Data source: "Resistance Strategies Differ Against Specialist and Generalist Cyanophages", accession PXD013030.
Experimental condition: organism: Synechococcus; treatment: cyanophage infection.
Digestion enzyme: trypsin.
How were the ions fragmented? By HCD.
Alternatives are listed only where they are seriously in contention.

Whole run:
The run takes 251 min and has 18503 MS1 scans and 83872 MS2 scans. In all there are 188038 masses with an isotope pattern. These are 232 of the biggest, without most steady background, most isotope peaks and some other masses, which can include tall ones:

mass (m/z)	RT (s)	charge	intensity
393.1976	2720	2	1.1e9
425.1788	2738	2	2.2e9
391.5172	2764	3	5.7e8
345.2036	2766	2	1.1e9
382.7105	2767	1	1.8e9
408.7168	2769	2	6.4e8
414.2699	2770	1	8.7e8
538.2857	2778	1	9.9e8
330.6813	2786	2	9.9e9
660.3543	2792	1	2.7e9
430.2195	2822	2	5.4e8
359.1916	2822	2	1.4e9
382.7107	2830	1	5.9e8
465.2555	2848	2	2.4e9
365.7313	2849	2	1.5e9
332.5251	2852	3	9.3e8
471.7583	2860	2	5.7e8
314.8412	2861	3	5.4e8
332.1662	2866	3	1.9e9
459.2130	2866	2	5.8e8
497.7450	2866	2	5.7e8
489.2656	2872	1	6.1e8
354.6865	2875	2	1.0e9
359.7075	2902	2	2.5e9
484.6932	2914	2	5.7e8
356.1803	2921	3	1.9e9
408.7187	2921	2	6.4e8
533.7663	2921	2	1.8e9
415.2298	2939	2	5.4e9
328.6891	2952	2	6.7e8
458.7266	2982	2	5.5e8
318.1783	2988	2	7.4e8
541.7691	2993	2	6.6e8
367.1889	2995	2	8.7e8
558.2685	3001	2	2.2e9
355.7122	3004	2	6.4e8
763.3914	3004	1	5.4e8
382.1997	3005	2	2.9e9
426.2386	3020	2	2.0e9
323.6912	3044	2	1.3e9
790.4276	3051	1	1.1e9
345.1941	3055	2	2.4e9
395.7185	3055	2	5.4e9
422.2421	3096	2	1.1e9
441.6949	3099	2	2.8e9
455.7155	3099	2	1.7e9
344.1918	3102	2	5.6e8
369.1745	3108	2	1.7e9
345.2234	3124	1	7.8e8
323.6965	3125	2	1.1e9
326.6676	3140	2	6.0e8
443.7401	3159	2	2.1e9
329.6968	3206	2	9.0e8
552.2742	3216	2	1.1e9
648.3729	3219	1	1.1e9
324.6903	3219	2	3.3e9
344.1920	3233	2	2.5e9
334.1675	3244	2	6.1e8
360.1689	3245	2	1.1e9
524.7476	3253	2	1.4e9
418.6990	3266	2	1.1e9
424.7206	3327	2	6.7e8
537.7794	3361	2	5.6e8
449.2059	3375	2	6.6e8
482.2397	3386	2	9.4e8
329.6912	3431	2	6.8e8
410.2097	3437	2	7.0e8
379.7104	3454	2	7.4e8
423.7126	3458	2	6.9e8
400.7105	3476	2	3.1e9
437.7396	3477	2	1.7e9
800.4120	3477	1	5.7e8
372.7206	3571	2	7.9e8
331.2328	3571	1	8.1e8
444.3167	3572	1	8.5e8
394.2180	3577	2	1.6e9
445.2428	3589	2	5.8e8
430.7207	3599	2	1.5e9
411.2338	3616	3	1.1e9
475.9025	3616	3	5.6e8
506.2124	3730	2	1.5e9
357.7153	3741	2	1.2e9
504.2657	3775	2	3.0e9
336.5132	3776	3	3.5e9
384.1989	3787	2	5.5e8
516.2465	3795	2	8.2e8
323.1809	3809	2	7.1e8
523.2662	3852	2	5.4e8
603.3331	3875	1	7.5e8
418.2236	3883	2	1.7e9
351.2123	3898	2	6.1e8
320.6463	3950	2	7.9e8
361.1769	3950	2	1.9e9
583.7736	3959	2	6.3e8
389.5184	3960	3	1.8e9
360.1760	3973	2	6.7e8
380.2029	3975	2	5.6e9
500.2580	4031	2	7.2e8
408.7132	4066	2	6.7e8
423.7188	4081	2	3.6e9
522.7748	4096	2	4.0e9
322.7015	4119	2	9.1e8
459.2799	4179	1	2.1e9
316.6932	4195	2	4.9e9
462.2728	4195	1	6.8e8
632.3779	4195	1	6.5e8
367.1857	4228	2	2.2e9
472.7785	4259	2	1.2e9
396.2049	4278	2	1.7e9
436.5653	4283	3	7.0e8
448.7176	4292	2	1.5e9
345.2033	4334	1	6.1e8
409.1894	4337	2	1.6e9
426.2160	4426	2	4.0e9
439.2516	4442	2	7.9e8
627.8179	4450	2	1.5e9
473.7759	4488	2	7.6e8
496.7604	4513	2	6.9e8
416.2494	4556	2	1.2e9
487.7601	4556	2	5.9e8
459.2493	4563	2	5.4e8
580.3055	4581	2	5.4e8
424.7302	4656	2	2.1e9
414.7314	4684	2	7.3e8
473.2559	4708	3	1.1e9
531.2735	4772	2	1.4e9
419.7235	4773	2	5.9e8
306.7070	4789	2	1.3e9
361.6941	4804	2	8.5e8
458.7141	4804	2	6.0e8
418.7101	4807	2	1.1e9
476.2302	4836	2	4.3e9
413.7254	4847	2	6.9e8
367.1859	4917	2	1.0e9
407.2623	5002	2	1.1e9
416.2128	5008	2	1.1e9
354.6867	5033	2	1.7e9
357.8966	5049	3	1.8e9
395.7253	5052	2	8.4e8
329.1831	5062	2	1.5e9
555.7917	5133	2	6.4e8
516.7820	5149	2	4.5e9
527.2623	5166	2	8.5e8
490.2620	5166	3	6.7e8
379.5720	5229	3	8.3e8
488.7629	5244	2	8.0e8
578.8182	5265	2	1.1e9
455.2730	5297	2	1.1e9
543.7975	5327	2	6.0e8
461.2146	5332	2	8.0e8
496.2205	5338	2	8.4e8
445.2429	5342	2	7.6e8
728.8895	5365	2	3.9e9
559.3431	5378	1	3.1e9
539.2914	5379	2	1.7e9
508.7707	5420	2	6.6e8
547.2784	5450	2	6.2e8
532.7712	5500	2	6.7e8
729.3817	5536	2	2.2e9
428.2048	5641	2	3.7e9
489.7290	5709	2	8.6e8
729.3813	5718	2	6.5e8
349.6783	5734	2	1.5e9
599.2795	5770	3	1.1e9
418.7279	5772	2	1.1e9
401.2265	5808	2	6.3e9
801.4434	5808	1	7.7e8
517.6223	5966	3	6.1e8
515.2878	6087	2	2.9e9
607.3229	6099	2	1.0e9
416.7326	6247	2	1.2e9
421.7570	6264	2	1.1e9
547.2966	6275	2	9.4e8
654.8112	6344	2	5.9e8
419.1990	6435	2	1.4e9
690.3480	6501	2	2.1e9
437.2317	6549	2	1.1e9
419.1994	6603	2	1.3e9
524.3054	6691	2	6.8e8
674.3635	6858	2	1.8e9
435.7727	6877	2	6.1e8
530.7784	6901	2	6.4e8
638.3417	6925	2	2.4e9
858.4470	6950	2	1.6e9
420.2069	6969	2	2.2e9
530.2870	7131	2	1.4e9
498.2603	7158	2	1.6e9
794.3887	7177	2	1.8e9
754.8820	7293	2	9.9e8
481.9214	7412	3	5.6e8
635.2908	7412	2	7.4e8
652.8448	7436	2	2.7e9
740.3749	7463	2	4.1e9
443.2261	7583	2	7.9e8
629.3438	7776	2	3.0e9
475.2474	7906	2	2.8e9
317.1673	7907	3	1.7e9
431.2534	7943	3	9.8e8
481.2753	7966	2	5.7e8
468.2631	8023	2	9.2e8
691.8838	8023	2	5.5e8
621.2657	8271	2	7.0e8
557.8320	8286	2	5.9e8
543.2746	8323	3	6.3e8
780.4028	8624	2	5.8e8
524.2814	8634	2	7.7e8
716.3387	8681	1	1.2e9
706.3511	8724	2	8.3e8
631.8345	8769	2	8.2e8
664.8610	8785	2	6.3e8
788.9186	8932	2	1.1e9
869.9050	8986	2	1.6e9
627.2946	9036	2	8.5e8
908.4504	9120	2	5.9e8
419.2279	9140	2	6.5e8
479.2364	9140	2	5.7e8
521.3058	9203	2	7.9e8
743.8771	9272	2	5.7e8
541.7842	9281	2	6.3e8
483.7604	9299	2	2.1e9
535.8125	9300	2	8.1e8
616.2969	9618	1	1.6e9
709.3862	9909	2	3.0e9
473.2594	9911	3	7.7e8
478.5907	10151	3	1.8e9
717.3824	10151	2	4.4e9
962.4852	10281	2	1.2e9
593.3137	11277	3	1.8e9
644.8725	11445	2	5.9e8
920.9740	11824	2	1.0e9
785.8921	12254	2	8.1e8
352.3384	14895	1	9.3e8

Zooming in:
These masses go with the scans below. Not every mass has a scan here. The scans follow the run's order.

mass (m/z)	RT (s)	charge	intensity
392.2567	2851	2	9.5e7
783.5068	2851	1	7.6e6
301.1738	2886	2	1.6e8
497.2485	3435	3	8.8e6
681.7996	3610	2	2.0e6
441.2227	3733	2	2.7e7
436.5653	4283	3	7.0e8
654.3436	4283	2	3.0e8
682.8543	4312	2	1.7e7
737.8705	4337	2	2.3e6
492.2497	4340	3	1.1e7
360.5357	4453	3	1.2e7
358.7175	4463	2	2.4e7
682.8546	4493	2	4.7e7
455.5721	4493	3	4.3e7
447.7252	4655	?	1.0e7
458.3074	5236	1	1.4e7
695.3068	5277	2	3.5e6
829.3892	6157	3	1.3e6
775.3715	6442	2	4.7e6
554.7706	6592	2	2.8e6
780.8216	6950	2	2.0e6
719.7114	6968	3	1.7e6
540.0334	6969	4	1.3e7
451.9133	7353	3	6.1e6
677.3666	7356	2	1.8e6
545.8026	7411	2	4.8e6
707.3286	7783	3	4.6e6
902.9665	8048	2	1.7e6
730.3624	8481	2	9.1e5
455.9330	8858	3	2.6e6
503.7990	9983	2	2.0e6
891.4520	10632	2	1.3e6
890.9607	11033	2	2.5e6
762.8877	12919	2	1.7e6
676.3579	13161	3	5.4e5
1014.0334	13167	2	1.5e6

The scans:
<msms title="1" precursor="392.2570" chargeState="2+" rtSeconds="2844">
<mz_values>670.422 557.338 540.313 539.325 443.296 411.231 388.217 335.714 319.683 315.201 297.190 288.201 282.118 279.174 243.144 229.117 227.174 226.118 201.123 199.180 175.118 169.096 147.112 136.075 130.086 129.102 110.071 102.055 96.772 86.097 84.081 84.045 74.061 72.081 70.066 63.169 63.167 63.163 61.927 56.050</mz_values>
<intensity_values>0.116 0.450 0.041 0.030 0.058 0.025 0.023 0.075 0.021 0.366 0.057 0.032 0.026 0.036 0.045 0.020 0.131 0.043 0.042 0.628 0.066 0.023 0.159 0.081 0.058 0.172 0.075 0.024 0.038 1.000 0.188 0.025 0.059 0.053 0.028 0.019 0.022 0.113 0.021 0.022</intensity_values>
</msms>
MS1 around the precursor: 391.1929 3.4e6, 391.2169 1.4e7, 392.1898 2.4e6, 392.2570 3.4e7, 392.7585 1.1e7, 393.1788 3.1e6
Fragment annotation: 147.112 [y1], 315.201 [y3], 443.296 [y4], 557.338 [y5], 279.174 [y5++], 670.422 [y6], 335.714 [y6++], 227.174 [b2], 129.102 [y1-H2O], 130.086 [y1-NH3], 201.123 [y2-NH3], 297.190 [y3-H2O], 540.313 [y5-NH3], 199.180 [a2], 169.096 [int PA], 243.144 [int NK], 411.231 [int NKPA], 70.066 [imm P], 84.081 [imm K-NH3], 86.097 [imm L/I]
Call: LINKPAK
ID confidence: very strong

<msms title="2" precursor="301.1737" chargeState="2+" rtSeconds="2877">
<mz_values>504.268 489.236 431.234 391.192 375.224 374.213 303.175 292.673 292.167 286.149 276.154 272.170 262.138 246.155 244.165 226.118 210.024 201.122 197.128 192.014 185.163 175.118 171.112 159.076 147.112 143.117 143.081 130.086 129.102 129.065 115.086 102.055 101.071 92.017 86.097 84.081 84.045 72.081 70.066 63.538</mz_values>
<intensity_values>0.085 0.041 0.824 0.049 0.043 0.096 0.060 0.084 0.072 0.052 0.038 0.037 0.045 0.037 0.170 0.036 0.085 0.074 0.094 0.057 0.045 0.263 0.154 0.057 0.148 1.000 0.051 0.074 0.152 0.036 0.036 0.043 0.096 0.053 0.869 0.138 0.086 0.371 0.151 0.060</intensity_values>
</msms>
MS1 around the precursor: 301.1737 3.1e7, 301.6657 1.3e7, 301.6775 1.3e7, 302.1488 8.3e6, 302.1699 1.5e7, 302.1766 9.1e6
Fragment annotation: none
Call: unknown

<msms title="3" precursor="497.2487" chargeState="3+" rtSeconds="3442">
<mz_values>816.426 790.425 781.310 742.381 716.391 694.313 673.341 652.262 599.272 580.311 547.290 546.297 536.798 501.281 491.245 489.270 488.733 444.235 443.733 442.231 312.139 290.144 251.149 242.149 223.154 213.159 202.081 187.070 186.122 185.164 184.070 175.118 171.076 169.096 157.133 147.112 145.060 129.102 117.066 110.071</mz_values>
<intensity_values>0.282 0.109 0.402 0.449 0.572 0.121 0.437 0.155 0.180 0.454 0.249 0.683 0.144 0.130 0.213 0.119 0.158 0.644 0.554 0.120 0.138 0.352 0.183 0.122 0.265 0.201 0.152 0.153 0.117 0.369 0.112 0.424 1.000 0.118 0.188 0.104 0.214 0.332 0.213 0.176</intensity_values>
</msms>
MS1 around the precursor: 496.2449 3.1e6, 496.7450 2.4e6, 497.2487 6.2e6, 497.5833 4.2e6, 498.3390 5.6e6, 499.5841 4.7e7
Fragment annotation: 175.118 [y1], 489.270 [y4], 546.297 [y5], 816.426 [y8], 501.281 [y9++], 536.798 [y10++], 580.311 [y11++], 673.341 [y13++], 145.060 [b2], 202.081 [b3], 742.381 [y7-NH3], 184.070 [b3-H2O], 117.066 [a2], 491.245 [prec-H2O+++]
Call: GSGESAK[+57.0215]GNVGSINR
ID confidence: moderate

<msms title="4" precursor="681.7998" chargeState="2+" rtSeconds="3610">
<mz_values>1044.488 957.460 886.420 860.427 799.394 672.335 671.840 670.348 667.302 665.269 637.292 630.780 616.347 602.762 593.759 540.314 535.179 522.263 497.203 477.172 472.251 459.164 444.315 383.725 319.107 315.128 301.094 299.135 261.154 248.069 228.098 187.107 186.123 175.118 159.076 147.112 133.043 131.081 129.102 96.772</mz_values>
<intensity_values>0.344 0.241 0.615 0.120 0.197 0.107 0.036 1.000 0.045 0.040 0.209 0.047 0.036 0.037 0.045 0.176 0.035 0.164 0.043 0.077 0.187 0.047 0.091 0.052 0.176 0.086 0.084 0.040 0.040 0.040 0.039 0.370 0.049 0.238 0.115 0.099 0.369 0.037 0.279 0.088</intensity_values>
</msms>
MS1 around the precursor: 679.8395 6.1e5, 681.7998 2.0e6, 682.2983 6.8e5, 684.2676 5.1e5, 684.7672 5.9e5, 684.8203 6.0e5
Fragment annotation: 175.118 [y1], 472.251 [y4], 670.348 [y6], 799.394 [y7], 886.420 [y8], 957.460 [y9], 1044.488 [y10], 602.762 [y11++], 159.076 [b2], 319.107 [b3], 477.172 [b5], 593.759 [y11-H2O++], 301.094 [b3-H2O], 459.164 [b5-H2O], 131.081 [a2], 248.069 [int C[+57.0215]S], 133.043 [imm C(cam)]
Call: SAC[+57.0215]SASEPTPAER
ID confidence: very strong

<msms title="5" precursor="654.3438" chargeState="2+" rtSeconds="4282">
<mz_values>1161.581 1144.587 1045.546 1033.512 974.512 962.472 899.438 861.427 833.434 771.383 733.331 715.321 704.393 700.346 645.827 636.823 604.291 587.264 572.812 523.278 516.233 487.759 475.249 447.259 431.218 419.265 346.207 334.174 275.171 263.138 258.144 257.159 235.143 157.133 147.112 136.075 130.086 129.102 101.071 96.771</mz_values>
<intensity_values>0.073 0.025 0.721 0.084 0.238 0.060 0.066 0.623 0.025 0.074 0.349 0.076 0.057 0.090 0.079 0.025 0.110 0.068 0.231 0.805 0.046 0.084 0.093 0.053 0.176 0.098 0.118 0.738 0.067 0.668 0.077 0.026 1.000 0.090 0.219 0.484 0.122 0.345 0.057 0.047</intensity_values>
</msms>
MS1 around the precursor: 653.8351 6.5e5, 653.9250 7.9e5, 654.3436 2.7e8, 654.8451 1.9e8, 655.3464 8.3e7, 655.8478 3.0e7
Fragment annotation: 147.112 [y1], 275.171 [y2], 346.207 [y3], 475.249 [y4], 604.291 [y5], 733.331 [y6], 861.427 [y7], 431.218 [y7++], 974.512 [y8], 487.759 [y8++], 1045.546 [y9], 523.278 [y9++], 572.812 [y10++], 263.138 [b2], 334.174 [b3], 447.259 [b4], 704.393 [b6], 833.434 [b7], 962.472 [b8], 1033.512 [b9], 1161.581 [b10], 129.102 [y1-H2O], 130.086 [y1-NH3], 257.159 [y2-H2O], 258.144 [y2-NH3], 587.264 [y5-NH3], 715.321 [y6-H2O], 235.143 [a2], 419.265 [a4], 645.827 [prec-NH3++], 101.071 [imm Q], 136.075 [imm Y]
Call: YVAIKEEEAQK
ID confidence: very strong

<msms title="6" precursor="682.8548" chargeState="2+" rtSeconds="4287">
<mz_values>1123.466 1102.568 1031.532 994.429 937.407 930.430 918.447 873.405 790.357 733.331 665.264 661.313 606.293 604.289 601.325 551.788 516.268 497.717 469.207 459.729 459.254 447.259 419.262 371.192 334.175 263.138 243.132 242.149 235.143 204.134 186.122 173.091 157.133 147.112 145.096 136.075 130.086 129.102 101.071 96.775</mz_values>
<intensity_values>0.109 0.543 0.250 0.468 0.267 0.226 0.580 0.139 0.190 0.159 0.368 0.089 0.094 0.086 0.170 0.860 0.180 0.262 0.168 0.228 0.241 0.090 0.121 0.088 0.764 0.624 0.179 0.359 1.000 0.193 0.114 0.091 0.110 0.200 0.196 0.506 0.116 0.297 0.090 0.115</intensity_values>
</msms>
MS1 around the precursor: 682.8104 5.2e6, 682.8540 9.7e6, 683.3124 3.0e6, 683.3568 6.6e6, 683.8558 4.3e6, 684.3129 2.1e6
Fragment annotation: 147.112 [y1], 604.289 [y5], 733.331 [y6], 918.447 [y7], 459.729 [y7++], 1031.532 [y8], 516.268 [y8++], 1102.568 [y9], 551.788 [y9++], 601.325 [y10++], 263.138 [b2], 334.175 [b3], 447.259 [b4], 129.102 [y1-H2O], 130.086 [y1-NH3], 235.143 [a2], 419.262 [a4], 101.071 [imm Q], 136.075 [imm Y]
Call: YVAIK[+57.0215]EEEAQK
ID confidence: weak
Lower-ranked matches: YVAIKEE[+57.0215]EAQK - very weak; YVAIKEEE[+57.0215]AQK - very weak; YVAIKE[+57.0215]EEAQK - very weak
Too few site-determining ions to place the modification firmly.

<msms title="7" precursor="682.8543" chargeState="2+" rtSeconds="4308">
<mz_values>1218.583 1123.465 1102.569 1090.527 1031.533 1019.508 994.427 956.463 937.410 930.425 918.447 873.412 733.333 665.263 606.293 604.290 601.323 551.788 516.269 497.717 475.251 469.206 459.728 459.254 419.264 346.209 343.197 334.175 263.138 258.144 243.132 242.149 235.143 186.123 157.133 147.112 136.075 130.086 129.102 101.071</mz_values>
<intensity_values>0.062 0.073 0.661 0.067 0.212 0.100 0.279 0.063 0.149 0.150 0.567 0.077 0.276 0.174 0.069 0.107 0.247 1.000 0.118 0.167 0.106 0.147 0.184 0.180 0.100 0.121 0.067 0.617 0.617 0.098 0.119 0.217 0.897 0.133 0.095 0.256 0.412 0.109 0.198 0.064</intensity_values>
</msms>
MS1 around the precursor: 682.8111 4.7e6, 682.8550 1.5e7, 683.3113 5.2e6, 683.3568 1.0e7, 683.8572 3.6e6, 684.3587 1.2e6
Compared with scan 5, the neutral mass is about 57.02 Da heavier. Shared peaks include that scan's b2, b3, y1, y3, y4, y5 and y6. Moved by the same mass, divided by the ion's charge: that scan's b8 to 1019.508, b9 to 1090.527, y7 to 918.447, y7++ to 459.728, y8 to 1031.533.
Fragment annotation: 147.112 [y1], 346.209 [y3], 475.251 [y4], 604.290 [y5], 733.333 [y6], 918.447 [y7], 459.728 [y7++], 1031.533 [y8], 516.269 [y8++], 1102.569 [y9], 551.788 [y9++], 601.323 [y10++], 263.138 [b2], 334.175 [b3], 1019.508 [b8], 1090.527 [b9], 129.102 [y1-H2O], 130.086 [y1-NH3], 258.144 [y2-NH3], 235.143 [a2], 101.071 [imm Q], 136.075 [imm Y]
Call: YVAIK[+57.0215]EEEAQK
ID confidence: moderate

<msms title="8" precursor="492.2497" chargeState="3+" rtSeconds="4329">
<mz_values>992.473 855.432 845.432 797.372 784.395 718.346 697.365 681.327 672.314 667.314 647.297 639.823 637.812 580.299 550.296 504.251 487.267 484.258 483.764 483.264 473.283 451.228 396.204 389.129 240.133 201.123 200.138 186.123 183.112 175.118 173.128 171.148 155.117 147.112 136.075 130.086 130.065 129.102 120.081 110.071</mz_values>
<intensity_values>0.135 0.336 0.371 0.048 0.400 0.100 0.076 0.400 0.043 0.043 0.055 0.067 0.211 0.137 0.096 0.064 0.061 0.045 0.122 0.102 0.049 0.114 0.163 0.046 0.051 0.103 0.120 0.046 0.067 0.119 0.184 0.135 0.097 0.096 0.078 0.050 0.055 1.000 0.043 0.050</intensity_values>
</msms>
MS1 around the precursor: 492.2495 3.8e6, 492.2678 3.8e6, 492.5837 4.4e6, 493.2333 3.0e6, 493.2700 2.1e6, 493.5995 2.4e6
Fragment annotation: 147.112 [y1], 845.432 [y9], 487.267 [y10++], 580.299 [y12++], 637.812 [y13++], 681.327 [y14++], 201.123 [b2], 129.102 [y1-H2O], 130.086 [y1-NH3], 183.112 [b2-H2O], 173.128 [a2], 389.129 [int SDGE]
Call: LSDGEKPGSDAASLK
ID confidence: very strong

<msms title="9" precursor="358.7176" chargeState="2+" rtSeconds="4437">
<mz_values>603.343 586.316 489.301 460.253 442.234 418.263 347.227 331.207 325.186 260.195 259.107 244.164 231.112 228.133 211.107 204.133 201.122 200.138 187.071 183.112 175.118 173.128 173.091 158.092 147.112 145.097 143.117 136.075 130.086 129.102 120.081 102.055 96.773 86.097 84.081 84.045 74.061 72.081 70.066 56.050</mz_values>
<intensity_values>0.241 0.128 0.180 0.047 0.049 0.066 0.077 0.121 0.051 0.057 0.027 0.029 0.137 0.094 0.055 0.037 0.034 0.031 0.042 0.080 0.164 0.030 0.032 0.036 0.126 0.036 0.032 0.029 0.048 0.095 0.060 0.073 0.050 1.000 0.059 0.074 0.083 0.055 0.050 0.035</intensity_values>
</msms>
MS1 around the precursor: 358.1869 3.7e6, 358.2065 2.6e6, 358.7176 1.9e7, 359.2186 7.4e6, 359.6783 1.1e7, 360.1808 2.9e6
Fragment annotation: 147.112 [y1], 347.227 [y3], 418.263 [y4], 489.301 [y5], 603.343 [y6], 228.133 [b2], 129.102 [y1-H2O], 130.086 [y1-NH3], 201.122 [y4-NH3++], 586.316 [y6-NH3], 211.107 [b2-NH3], 200.138 [a2], 84.081 [imm K-NH3], 86.097 [imm L/I]
Call: LNAALSK
ID confidence: strong

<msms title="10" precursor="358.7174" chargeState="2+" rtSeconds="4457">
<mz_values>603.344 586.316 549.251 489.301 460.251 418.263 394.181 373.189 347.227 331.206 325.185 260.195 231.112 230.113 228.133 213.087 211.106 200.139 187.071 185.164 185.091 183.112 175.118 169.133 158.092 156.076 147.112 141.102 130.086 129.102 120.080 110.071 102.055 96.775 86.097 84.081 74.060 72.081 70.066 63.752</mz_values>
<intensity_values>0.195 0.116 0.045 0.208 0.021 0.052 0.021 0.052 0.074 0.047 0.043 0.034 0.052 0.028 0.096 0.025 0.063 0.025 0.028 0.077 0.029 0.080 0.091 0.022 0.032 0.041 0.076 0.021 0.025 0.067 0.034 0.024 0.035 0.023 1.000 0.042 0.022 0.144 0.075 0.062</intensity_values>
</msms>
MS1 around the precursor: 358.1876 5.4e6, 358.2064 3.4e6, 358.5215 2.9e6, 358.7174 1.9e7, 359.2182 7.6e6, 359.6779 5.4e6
The same precursor as scan 9 and at about the same time. Recurring here: scan 9's b2, y1, y3, y4, y5 and y6.
Fragment annotation: 147.112 [y1], 347.227 [y3], 418.263 [y4], 489.301 [y5], 603.344 [y6], 228.133 [b2], 129.102 [y1-H2O], 130.086 [y1-NH3], 586.316 [y6-NH3], 211.106 [b2-NH3], 200.139 [a2], 84.081 [imm K-NH3], 86.097 [imm L/I]
Call: LNAALSK
ID confidence: very strong

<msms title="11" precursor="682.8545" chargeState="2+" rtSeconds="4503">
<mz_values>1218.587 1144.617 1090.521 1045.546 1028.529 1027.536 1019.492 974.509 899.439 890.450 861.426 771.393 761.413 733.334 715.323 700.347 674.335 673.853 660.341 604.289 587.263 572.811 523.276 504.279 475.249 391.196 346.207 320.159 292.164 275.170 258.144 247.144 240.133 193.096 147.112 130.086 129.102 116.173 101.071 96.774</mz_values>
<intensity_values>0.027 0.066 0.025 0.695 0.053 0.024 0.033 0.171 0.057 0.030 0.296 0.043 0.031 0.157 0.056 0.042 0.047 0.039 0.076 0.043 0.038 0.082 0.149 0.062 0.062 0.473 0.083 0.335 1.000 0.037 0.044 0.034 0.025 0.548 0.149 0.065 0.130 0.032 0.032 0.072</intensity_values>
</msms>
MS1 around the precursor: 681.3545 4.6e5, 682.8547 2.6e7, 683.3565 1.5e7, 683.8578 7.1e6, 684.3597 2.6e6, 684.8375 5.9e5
Relative to scan 5, this peptide measures about 57.02 Da heavier. The peaks in common include that scan's y4, y5, y6, y7, y8, y9, y9++ and y10++. Moved by the same mass: scan 5's b2 to 320.159, b3 to 391.196, b4 to 504.279, b6 to 761.413, b7 to 890.450.
Fragment annotation: 147.112 [y1], 275.170 [y2], 346.207 [y3], 475.249 [y4], 604.289 [y5], 733.334 [y6], 861.426 [y7], 974.509 [y8], 1045.546 [y9], 523.276 [y9++], 1144.617 [y10], 572.811 [y10++], 320.159 [b2], 391.196 [b3], 504.279 [b4], 761.413 [b6], 890.450 [b7], 1019.492 [b8], 1090.521 [b9], 1218.587 [b10], 129.102 [y1-H2O], 130.086 [y1-NH3], 258.144 [y2-NH3], 587.263 [y5-NH3], 715.323 [y6-H2O], 1027.536 [y9-H2O], 1028.529 [y9-NH3], 193.096 [a1], 292.164 [a2], 673.853 [prec-H2O++], 674.335 [prec-NH3++], 101.071 [imm Q]
Call: [+57.0215]-YVAIKEEEAQK
ID confidence: strong

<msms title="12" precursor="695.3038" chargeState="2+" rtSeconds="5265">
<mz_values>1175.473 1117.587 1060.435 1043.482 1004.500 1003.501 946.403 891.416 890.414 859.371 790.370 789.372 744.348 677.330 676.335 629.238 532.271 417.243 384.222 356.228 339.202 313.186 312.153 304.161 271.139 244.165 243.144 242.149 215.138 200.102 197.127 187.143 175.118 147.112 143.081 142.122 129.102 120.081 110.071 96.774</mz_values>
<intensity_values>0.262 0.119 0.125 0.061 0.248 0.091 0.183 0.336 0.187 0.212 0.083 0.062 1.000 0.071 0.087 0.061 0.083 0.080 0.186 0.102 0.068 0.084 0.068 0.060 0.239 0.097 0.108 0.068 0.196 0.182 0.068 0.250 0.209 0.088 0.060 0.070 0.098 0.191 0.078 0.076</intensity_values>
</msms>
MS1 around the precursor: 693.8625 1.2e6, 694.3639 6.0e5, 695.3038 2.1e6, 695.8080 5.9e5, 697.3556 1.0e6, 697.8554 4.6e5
Fragment annotation: 175.118 [y1], 304.161 [y2], 417.243 [y3], 532.271 [y4], 744.348 [y6], 859.371 [y7], 946.403 [y8], 1060.435 [y9], 1175.473 [y10], 215.138 [b2], 197.127 [b2-H2O], 312.153 [b3-H2O], 629.238 [b6-NH3], 187.143 [a2]
Call: LTDNSDPDDLER
ID confidence: strong

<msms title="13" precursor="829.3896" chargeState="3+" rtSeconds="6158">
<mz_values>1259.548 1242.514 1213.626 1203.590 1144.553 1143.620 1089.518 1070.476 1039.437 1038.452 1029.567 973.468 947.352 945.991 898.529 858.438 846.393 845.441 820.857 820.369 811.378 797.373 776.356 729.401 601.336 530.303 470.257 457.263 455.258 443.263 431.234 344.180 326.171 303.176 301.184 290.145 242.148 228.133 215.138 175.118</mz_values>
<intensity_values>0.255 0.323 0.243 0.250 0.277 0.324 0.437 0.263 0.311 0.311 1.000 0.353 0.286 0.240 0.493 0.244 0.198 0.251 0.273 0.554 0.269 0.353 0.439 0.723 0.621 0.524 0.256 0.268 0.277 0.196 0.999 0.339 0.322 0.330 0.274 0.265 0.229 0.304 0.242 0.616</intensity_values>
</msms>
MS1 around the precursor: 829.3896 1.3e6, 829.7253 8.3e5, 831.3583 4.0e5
Fragment annotation: 175.118 [y1], 303.176 [y2], 431.234 [y3], 530.303 [y4], 601.336 [y5], 729.401 [y6], 858.438 [y7], 973.468 [y8], 1259.548 [y11], 215.138 [b2], 344.180 [b3], 457.263 [b4], 1070.476 [y9-NH3], 326.171 [b3-H2O], 228.133 [int VQ], 242.148 [int LQ]
Call: LTELQQEQQQDGNDEQAVQQR at M+1
ID confidence: strong

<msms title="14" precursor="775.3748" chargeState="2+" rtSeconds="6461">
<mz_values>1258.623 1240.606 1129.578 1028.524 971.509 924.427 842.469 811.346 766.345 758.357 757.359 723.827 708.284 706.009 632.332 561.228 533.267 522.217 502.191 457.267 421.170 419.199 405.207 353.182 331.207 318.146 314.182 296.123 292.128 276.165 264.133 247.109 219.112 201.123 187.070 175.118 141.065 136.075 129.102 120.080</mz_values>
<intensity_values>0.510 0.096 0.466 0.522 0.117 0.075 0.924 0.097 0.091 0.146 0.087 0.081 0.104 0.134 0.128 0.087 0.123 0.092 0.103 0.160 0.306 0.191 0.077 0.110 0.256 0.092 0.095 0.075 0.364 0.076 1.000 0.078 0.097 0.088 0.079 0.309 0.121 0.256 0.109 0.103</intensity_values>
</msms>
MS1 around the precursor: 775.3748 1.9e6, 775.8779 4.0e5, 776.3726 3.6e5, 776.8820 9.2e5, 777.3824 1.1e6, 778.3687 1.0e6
Fragment annotation: 175.118 [y1], 276.165 [y2], 405.207 [y3], 533.267 [y4], 632.332 [y5], 842.469 [y7], 971.509 [y8], 1028.524 [y9], 1129.578 [y10], 1258.623 [y11], 292.128 [b2], 421.170 [b3], 522.217 [b4], 708.284 [b6], 1240.606 [y11-H2O], 561.228 [b5-H2O], 264.133 [a2], 187.070 [int GE], 136.075 [imm Y]
Call: [+57.0215]-AYETGEPIVQETR
ID confidence: moderate

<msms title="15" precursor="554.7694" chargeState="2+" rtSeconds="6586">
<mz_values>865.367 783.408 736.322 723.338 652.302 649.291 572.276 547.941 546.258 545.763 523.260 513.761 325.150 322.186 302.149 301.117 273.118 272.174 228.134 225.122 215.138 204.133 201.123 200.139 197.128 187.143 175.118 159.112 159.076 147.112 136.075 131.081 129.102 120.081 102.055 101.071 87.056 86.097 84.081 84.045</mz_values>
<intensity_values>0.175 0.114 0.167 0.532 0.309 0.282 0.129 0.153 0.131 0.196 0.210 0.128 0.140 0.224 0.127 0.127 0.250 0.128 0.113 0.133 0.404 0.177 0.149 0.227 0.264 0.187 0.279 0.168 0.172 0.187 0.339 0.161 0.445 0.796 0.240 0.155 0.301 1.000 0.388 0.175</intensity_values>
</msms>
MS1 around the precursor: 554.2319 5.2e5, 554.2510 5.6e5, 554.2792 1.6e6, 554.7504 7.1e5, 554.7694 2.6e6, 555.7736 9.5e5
Fragment annotation: 175.118 [y1], 523.260 [y4], 652.302 [y5], 723.338 [y6], 159.076 [b2], 273.118 [b3], 131.081 [a2], 545.763 [prec-H2O++], 546.258 [prec-NH3++], 200.139 [int NL-CO], 228.134 [int NL], 84.045 [imm E-H2O], 86.097 [imm L/I], 87.056 [imm N], 102.055 [imm E], 120.081 [imm F]
Call: SANLAESFNR
ID confidence: very strong

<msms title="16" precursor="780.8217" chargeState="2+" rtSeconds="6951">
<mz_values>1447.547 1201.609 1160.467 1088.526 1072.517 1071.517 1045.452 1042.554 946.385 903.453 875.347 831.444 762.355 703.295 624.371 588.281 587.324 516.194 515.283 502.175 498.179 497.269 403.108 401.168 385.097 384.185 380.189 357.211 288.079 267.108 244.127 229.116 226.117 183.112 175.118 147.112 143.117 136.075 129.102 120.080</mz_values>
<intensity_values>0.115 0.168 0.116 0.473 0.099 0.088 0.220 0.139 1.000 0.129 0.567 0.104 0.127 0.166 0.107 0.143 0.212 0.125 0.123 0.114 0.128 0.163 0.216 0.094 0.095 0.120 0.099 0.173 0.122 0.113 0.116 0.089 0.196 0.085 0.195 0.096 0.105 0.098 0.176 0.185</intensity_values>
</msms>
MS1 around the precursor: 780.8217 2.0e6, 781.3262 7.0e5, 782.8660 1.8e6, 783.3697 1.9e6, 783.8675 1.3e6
Fragment annotation: 175.118 [y1], 588.281 [y4], 703.295 [y5], 875.347 [y7], 946.385 [y8], 1045.452 [y9], 1160.467 [y10], 1447.547 [y13], 229.116 [b2], 401.168 [b4], 516.194 [b5], 498.179 [b5-H2O], 288.079 [int N[+0.9840]GD], 403.108 [int N[+0.9840]GDD], 136.075 [imm Y]
Call: LN[+0.9840]GDDVAGDDYSYR
ID confidence: very strong

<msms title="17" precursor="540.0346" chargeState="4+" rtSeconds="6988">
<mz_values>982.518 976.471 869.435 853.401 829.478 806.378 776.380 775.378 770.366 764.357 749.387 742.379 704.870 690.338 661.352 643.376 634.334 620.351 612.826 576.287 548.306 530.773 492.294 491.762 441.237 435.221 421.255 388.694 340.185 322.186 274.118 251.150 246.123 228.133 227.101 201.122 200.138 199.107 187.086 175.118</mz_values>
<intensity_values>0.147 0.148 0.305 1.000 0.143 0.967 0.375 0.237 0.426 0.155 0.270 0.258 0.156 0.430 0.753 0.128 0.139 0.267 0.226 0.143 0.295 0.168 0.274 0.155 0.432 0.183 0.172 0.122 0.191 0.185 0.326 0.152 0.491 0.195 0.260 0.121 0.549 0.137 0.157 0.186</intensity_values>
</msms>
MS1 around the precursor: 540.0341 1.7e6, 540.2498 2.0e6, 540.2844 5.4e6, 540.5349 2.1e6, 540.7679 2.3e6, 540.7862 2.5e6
Fragment annotation: 175.118 [y1], 576.287 [y4], 770.366 [y6], 869.435 [y7], 435.221 [y7++], 982.518 [y8], 491.762 [y8++], 548.306 [y9++], 612.826 [y10++], 661.352 [y11++], 441.237 [y11+++], 704.870 [y12++], 251.150 [b2], 322.186 [b3], 421.255 [b4], 492.294 [b5], 620.351 [b6], 749.387 [b7], 199.107 [int PE-CO], 227.101 [int PE], 340.185 [int PEL]
Call: IHAVAQESPELLVGHHYTR
ID confidence: very strong

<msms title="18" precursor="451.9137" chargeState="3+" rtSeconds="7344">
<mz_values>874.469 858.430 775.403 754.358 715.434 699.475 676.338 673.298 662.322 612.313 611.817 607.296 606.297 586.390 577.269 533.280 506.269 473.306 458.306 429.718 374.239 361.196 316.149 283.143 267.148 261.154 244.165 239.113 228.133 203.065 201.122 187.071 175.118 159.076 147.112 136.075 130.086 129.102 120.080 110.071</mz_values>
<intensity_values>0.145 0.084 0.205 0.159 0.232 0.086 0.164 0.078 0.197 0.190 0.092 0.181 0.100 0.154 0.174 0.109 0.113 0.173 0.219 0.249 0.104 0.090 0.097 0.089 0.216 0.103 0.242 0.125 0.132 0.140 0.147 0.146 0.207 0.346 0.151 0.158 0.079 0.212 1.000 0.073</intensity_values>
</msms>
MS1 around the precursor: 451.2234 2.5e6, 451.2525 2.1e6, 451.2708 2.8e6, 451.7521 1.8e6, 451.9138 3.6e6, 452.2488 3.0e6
Fragment annotation: 175.118 [y1], 361.196 [y2], 533.280 [y4], 662.322 [y5], 775.403 [y6], 874.469 [y7], 506.269 [y8++], 611.817 [y10-H2O++], 612.313 [y10-NH3++], 110.071 [imm H]
Call: IQTHVIETAWR
ID confidence: very strong

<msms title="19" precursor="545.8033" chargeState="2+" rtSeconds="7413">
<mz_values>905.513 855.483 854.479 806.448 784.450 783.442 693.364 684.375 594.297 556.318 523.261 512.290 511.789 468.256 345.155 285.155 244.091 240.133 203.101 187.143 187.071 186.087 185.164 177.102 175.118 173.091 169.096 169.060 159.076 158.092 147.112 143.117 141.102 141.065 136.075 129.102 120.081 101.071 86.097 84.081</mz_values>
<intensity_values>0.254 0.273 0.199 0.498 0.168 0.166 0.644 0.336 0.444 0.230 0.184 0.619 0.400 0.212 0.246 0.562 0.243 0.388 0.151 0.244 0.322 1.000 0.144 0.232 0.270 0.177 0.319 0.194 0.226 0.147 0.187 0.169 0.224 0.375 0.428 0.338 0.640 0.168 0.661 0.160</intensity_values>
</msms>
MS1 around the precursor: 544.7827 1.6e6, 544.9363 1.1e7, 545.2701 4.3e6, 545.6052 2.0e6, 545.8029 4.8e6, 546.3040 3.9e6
Fragment annotation: 175.118 [y1], 523.261 [y4], 594.297 [y5], 693.364 [y6], 806.448 [y7], 905.513 [y8], 186.087 [b2], 285.155 [b3], 169.060 [b2-NH3], 158.092 [a2], 86.097 [imm L/I], 101.071 [imm Q], 120.081 [imm F]
Call: GQVIVAFSNR
ID confidence: very strong

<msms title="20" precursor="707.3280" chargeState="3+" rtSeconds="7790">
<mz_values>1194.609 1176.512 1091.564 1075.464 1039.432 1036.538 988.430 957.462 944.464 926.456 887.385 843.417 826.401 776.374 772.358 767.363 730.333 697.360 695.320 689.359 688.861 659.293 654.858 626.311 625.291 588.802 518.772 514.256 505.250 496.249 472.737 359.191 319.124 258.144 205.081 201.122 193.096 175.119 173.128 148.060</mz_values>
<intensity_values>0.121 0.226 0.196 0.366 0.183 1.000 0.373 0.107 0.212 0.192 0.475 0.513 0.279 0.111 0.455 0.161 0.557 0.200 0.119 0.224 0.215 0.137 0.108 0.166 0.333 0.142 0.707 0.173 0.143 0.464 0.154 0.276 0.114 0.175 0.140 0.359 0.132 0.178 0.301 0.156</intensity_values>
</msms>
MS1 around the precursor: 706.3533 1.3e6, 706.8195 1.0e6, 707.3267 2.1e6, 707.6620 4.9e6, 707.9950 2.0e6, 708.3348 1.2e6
Fragment annotation: 175.119 [y1], 496.249 [y4], 625.291 [y5], 772.358 [y6], 887.385 [y7], 988.430 [y8], 1075.464 [y9], 1176.512 [y10], 659.293 [b7], 730.333 [b8], 843.417 [b9], 944.464 [b10], 472.737 [b10++], 926.456 [b10-H2O], 514.256 [b11-H2O++]
Call: KATADGDALTTSTDFEGTYR
ID confidence: very strong

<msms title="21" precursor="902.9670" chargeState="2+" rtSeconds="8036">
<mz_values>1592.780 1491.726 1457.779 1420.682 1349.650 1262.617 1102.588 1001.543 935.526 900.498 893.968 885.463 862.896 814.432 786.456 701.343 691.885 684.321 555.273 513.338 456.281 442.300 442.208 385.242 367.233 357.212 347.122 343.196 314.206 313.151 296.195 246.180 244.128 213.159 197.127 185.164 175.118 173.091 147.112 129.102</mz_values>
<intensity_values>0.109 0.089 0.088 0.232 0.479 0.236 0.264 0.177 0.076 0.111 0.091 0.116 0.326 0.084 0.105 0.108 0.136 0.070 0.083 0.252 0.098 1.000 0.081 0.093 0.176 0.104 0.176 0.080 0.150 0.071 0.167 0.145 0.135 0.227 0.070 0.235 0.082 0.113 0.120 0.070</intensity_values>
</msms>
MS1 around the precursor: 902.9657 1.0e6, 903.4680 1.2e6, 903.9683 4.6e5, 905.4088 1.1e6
Fragment annotation: 147.112 [y1], 246.180 [y2], 442.300 [y4], 513.338 [y5], 786.456 [y7], 900.498 [y8], 1001.543 [y9], 1102.588 [y10], 1262.617 [y11], 1349.650 [y12], 1420.682 [y13], 1491.726 [y14], 1592.780 [y15], 213.159 [b2], 314.206 [b3], 385.242 [b4], 456.281 [b5], 129.102 [y1-H2O], 296.195 [b3-H2O], 367.233 [b4-H2O], 185.164 [a2], 893.968 [prec-H2O++], 173.091 [int TA], 197.127 [int PV], 244.128 [int TAA], 343.196 [int VTAA], 442.208 [int C[+57.0215]LAP]
Call: LVTAASC[+57.0215]TTNC[+57.0215]LAPVVK
ID confidence: very strong

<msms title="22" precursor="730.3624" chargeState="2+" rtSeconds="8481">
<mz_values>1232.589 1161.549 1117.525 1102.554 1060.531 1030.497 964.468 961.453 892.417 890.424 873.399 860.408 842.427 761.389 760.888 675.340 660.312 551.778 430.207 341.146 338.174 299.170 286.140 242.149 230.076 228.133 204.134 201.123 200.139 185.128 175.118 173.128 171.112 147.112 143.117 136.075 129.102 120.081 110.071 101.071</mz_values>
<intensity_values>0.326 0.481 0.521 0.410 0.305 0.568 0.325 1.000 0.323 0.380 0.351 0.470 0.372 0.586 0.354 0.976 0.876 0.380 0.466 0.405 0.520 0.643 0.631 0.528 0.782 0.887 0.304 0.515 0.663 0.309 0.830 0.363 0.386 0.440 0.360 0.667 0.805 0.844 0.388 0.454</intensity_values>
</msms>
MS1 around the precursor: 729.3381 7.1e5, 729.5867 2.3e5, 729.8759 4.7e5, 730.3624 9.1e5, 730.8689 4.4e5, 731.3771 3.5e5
Fragment annotation: 175.118 [y1], 842.427 [y8], 1030.497 [y10], 1161.549 [y11], 1232.589 [y12], 228.133 [b2], 299.170 [b3], 430.207 [b4], 873.399 [b9-H2O], 200.139 [a2], 110.071 [imm H]
Call: NLAMSTAMAVTHGR
ID confidence: strong

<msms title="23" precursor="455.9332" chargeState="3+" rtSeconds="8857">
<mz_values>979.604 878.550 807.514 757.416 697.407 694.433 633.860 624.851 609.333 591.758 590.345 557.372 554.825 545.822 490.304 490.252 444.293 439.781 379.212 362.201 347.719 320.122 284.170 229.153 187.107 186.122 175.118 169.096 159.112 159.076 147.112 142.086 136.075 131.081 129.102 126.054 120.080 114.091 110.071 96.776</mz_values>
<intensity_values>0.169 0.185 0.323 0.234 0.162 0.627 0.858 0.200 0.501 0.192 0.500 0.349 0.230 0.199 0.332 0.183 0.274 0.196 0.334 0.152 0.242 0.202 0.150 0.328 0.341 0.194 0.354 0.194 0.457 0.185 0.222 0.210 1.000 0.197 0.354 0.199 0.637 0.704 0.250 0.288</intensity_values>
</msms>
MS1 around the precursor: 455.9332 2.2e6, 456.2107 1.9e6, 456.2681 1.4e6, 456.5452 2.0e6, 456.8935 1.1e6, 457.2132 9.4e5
Fragment annotation: 175.118 [y1], 444.293 [y4], 557.372 [y5], 694.433 [y6], 347.719 [y6++], 807.514 [y7], 878.550 [y8], 439.781 [y8++], 979.604 [y9], 490.304 [y9++], 554.825 [y10++], 590.345 [y11++], 633.860 [y12++], 187.107 [b2], 545.822 [y10-H2O++], 624.851 [y12-H2O++], 169.096 [b2-H2O], 159.112 [a2], 131.081 [int SA-CO], 159.076 [int SA], 110.071 [imm H]
Call: VSAETALHLAVVR
ID confidence: very strong

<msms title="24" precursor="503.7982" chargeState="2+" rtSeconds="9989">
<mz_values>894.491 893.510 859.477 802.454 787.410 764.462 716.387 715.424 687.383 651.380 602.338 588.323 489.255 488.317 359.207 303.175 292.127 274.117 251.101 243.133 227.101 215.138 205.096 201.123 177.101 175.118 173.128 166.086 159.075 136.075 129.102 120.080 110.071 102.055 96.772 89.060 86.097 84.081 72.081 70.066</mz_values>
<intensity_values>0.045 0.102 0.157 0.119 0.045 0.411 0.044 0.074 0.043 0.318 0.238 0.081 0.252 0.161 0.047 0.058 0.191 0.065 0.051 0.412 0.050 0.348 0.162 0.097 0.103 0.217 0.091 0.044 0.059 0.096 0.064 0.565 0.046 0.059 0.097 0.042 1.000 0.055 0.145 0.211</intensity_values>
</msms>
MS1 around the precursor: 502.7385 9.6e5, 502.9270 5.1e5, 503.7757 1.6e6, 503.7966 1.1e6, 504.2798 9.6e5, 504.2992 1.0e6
Fragment annotation: 175.118 [y1], 488.317 [y4], 651.380 [y5], 764.462 [y6], 893.510 [y7], 243.133 [b2], 215.138 [a2], 72.081 [imm V], 86.097 [imm L/I], 102.055 [imm E], 136.075 [imm Y]
Call: LEIYTLVR
ID confidence: very strong

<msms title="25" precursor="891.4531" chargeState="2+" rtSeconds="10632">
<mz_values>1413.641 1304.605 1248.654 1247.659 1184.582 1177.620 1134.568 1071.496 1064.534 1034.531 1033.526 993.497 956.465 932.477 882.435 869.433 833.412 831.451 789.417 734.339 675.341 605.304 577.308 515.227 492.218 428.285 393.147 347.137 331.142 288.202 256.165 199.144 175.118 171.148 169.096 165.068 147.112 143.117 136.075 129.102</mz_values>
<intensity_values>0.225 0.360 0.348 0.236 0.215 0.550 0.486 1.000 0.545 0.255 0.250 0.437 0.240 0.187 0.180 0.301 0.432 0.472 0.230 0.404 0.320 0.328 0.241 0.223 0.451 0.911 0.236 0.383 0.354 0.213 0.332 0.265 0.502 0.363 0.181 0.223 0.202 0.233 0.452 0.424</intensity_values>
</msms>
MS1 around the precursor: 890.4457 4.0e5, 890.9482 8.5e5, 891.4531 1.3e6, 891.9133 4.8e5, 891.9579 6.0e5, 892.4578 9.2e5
Fragment annotation: 147.112 [y1], 428.285 [y4], 869.433 [y7], 956.465 [y8], 1071.496 [y9], 1184.582 [y10], 1413.641 [y12], 199.144 [b2], 256.165 [b3], 129.102 [y1-H2O], 171.148 [a2], 882.435 [prec-H2O++], 136.075 [imm Y]
Call: VVGLDNLN[+0.9840]SYYDPALK
ID confidence: very strong

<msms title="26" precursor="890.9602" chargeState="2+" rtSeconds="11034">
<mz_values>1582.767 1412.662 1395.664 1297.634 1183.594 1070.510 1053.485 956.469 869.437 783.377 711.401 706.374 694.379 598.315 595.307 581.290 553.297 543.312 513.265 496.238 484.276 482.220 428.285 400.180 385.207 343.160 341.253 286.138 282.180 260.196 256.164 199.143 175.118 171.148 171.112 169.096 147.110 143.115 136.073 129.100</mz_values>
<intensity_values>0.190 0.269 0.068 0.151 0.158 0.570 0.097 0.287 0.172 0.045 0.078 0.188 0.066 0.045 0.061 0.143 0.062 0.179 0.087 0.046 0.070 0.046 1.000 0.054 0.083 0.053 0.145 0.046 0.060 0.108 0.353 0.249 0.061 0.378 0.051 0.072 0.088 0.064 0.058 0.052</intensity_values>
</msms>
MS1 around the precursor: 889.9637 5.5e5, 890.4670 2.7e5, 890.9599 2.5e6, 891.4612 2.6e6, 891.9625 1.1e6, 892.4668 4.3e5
Compared with scan 25, the neutral mass is about 0.99 Da lighter. Shared peaks include that scan's b2, b3, y1, y4, y7 and y8. Moved by the same mass: that scan's y9 to 1070.510, y10 to 1183.594, y12 to 1412.662.
Fragment annotation: 147.110 [y1], 260.196 [y2], 428.285 [y4], 543.312 [y5], 706.374 [y6], 869.437 [y7], 956.469 [y8], 1070.510 [y9], 1183.594 [y10], 1297.634 [y11], 1412.662 [y12], 1582.767 [y14], 199.143 [b2], 256.164 [b3], 484.276 [b5], 598.315 [b6], 711.401 [b7], 1053.485 [y9-NH3], 783.377 [y14-NH3++], 581.290 [b6-NH3], 694.379 [b7-NH3], 171.148 [a2], 169.096 [int PA], 171.112 [int GL], 282.180 [int PAL], 286.138 [int GLD], 343.160 [int LDN], 385.207 [int VGLD], 400.180 [int GLDN], 136.073 [imm Y]
Call: VVGLDNLNSYYDPALK
ID confidence: very strong

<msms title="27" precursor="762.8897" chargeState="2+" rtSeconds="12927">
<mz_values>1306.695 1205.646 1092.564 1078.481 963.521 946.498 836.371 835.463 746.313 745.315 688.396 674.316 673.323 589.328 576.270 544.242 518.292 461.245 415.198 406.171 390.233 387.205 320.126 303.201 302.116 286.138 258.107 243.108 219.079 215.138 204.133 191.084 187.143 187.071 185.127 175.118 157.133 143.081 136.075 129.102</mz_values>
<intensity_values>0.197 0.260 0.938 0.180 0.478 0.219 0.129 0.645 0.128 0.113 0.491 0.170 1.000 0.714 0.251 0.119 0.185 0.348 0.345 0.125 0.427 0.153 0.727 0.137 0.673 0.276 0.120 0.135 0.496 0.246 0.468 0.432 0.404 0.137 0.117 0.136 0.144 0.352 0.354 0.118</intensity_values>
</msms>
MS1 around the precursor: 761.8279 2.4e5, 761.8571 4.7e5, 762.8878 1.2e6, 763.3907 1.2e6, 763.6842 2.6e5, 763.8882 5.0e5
Fragment annotation: 204.133 [y2], 303.201 [y3], 390.233 [y4], 518.292 [y5], 589.328 [y6], 688.396 [y7], 835.463 [y8], 963.521 [y9], 1092.564 [y10], 1205.646 [y11], 1306.695 [y12], 219.079 [b2], 320.126 [b3], 129.102 [y1-H2O], 946.498 [y9-NH3], 302.116 [b3-H2O], 415.198 [b4-H2O], 544.242 [b5-H2O], 191.084 [a2], 187.143 [int TI-CO], 215.138 [int TI], 258.107 [int EQ]
Call: SMTIEQFVAQSVGK
ID confidence: very strong

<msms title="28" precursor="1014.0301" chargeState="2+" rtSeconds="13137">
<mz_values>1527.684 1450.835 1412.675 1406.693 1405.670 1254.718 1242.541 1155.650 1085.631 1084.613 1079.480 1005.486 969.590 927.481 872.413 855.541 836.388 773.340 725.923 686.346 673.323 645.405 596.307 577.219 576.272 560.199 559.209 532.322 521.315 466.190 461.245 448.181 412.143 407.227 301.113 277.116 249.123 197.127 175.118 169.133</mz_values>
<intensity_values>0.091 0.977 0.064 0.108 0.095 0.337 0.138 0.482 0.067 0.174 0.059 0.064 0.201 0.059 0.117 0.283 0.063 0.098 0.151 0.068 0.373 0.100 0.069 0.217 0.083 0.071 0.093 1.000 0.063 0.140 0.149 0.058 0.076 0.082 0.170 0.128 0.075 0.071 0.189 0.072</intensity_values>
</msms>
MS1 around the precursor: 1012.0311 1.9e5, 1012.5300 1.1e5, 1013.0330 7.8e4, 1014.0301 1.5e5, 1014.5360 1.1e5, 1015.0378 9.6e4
Fragment annotation: 175.118 [y1], 532.322 [y4], 645.405 [y5], 855.541 [y7], 969.590 [y8], 1084.613 [y9], 1155.650 [y10], 1254.718 [y11], 1450.835 [y13], 725.923 [y13++], 277.116 [b2], 577.219 [b5], 773.340 [b7], 872.413 [b8], 559.209 [b5-H2O], 560.199 [b5-NH3], 249.123 [a2], 169.133 [int PV-CO], 197.127 [int PV], 301.113 [int N[+0.9840]GQ]
Call: FEN[+0.9840]GQPVVADNPIIPFIR
ID confidence: moderate
Lower-ranked matches: FENGQ[+0.9840]PVVADNPIIPFIR - very weak
Too few site-determining ions to place the modification firmly.

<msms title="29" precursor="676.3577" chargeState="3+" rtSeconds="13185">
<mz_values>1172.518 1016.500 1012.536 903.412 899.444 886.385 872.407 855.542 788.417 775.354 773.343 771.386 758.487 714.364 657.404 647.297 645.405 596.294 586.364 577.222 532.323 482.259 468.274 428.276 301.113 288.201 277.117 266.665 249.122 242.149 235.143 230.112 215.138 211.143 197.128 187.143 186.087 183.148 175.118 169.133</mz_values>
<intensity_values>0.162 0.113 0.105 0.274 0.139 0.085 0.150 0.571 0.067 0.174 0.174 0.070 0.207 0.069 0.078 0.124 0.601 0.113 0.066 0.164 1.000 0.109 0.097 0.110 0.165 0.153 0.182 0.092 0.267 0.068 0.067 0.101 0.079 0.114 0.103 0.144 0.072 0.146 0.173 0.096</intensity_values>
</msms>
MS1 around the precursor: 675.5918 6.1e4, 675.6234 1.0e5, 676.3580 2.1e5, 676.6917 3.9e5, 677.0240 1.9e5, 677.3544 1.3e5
Fragment annotation: 175.118 [y1], 288.201 [y2], 532.323 [y4], 266.665 [y4++], 645.405 [y5], 758.487 [y6], 855.542 [y7], 428.276 [y7++], 277.117 [b2], 577.222 [b5], 773.343 [b7], 872.407 [b8], 1172.518 [b11], 249.122 [a2], 169.133 [int PV-CO], 183.148 [int PI-CO], 186.087 [int GQ], 197.128 [int PV], 211.143 [int PI], 301.113 [int N[+0.9840]GQ], 482.259 [int PVVAD]
Call: FEN[+0.9840]GQPVVADNPIIPFIR
ID confidence: strong

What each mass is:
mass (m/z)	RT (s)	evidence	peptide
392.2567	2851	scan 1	LINKPAK
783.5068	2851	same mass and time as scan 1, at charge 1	LINKPAK
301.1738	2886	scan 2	unlabelled
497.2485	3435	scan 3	GSGESAK[+57.0215]GNVGSINR (uncertain)
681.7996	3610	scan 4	SAC[+57.0215]SASEPTPAER
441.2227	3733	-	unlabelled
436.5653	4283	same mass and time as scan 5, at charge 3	YVAIKEEEAQK
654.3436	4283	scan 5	YVAIKEEEAQK
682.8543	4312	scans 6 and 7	YVAIK[+57.0215]EEEAQK (uncertain)
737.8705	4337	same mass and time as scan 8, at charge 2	LSDGEKPGSDAASLK
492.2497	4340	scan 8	LSDGEKPGSDAASLK
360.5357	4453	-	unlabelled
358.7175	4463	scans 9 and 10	LNAALSK
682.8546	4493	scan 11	[+57.0215]-YVAIKEEEAQK
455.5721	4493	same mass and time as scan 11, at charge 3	[+57.0215]-YVAIKEEEAQK
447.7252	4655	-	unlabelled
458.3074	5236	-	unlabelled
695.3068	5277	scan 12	LTDNSDPDDLER
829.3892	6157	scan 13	LTELQQEQQQDGNDEQAVQQR at M+1
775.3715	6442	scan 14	[+57.0215]-AYETGEPIVQETR (uncertain)
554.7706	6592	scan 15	SANLAESFNR
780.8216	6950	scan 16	LN[+0.9840]GDDVAGDDYSYR
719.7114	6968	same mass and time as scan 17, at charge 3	IHAVAQESPELLVGHHYTR
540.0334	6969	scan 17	IHAVAQESPELLVGHHYTR
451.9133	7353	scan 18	IQTHVIETAWR
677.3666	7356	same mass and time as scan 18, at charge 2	IQTHVIETAWR
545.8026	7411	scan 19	GQVIVAFSNR
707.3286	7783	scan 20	KATADGDALTTSTDFEGTYR
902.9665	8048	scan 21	LVTAASC[+57.0215]TTNC[+57.0215]LAPVVK
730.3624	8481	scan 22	NLAMSTAMAVTHGR
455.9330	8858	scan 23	VSAETALHLAVVR
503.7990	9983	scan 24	LEIYTLVR
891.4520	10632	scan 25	VVGLDNLN[+0.9840]SYYDPALK
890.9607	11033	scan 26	VVGLDNLNSYYDPALK
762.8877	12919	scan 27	SMTIEQFVAQSVGK
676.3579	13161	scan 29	FEN[+0.9840]GQPVVADNPIIPFIR
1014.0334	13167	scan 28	FEN[+0.9840]GQPVVADNPIIPFIR (site uncertain)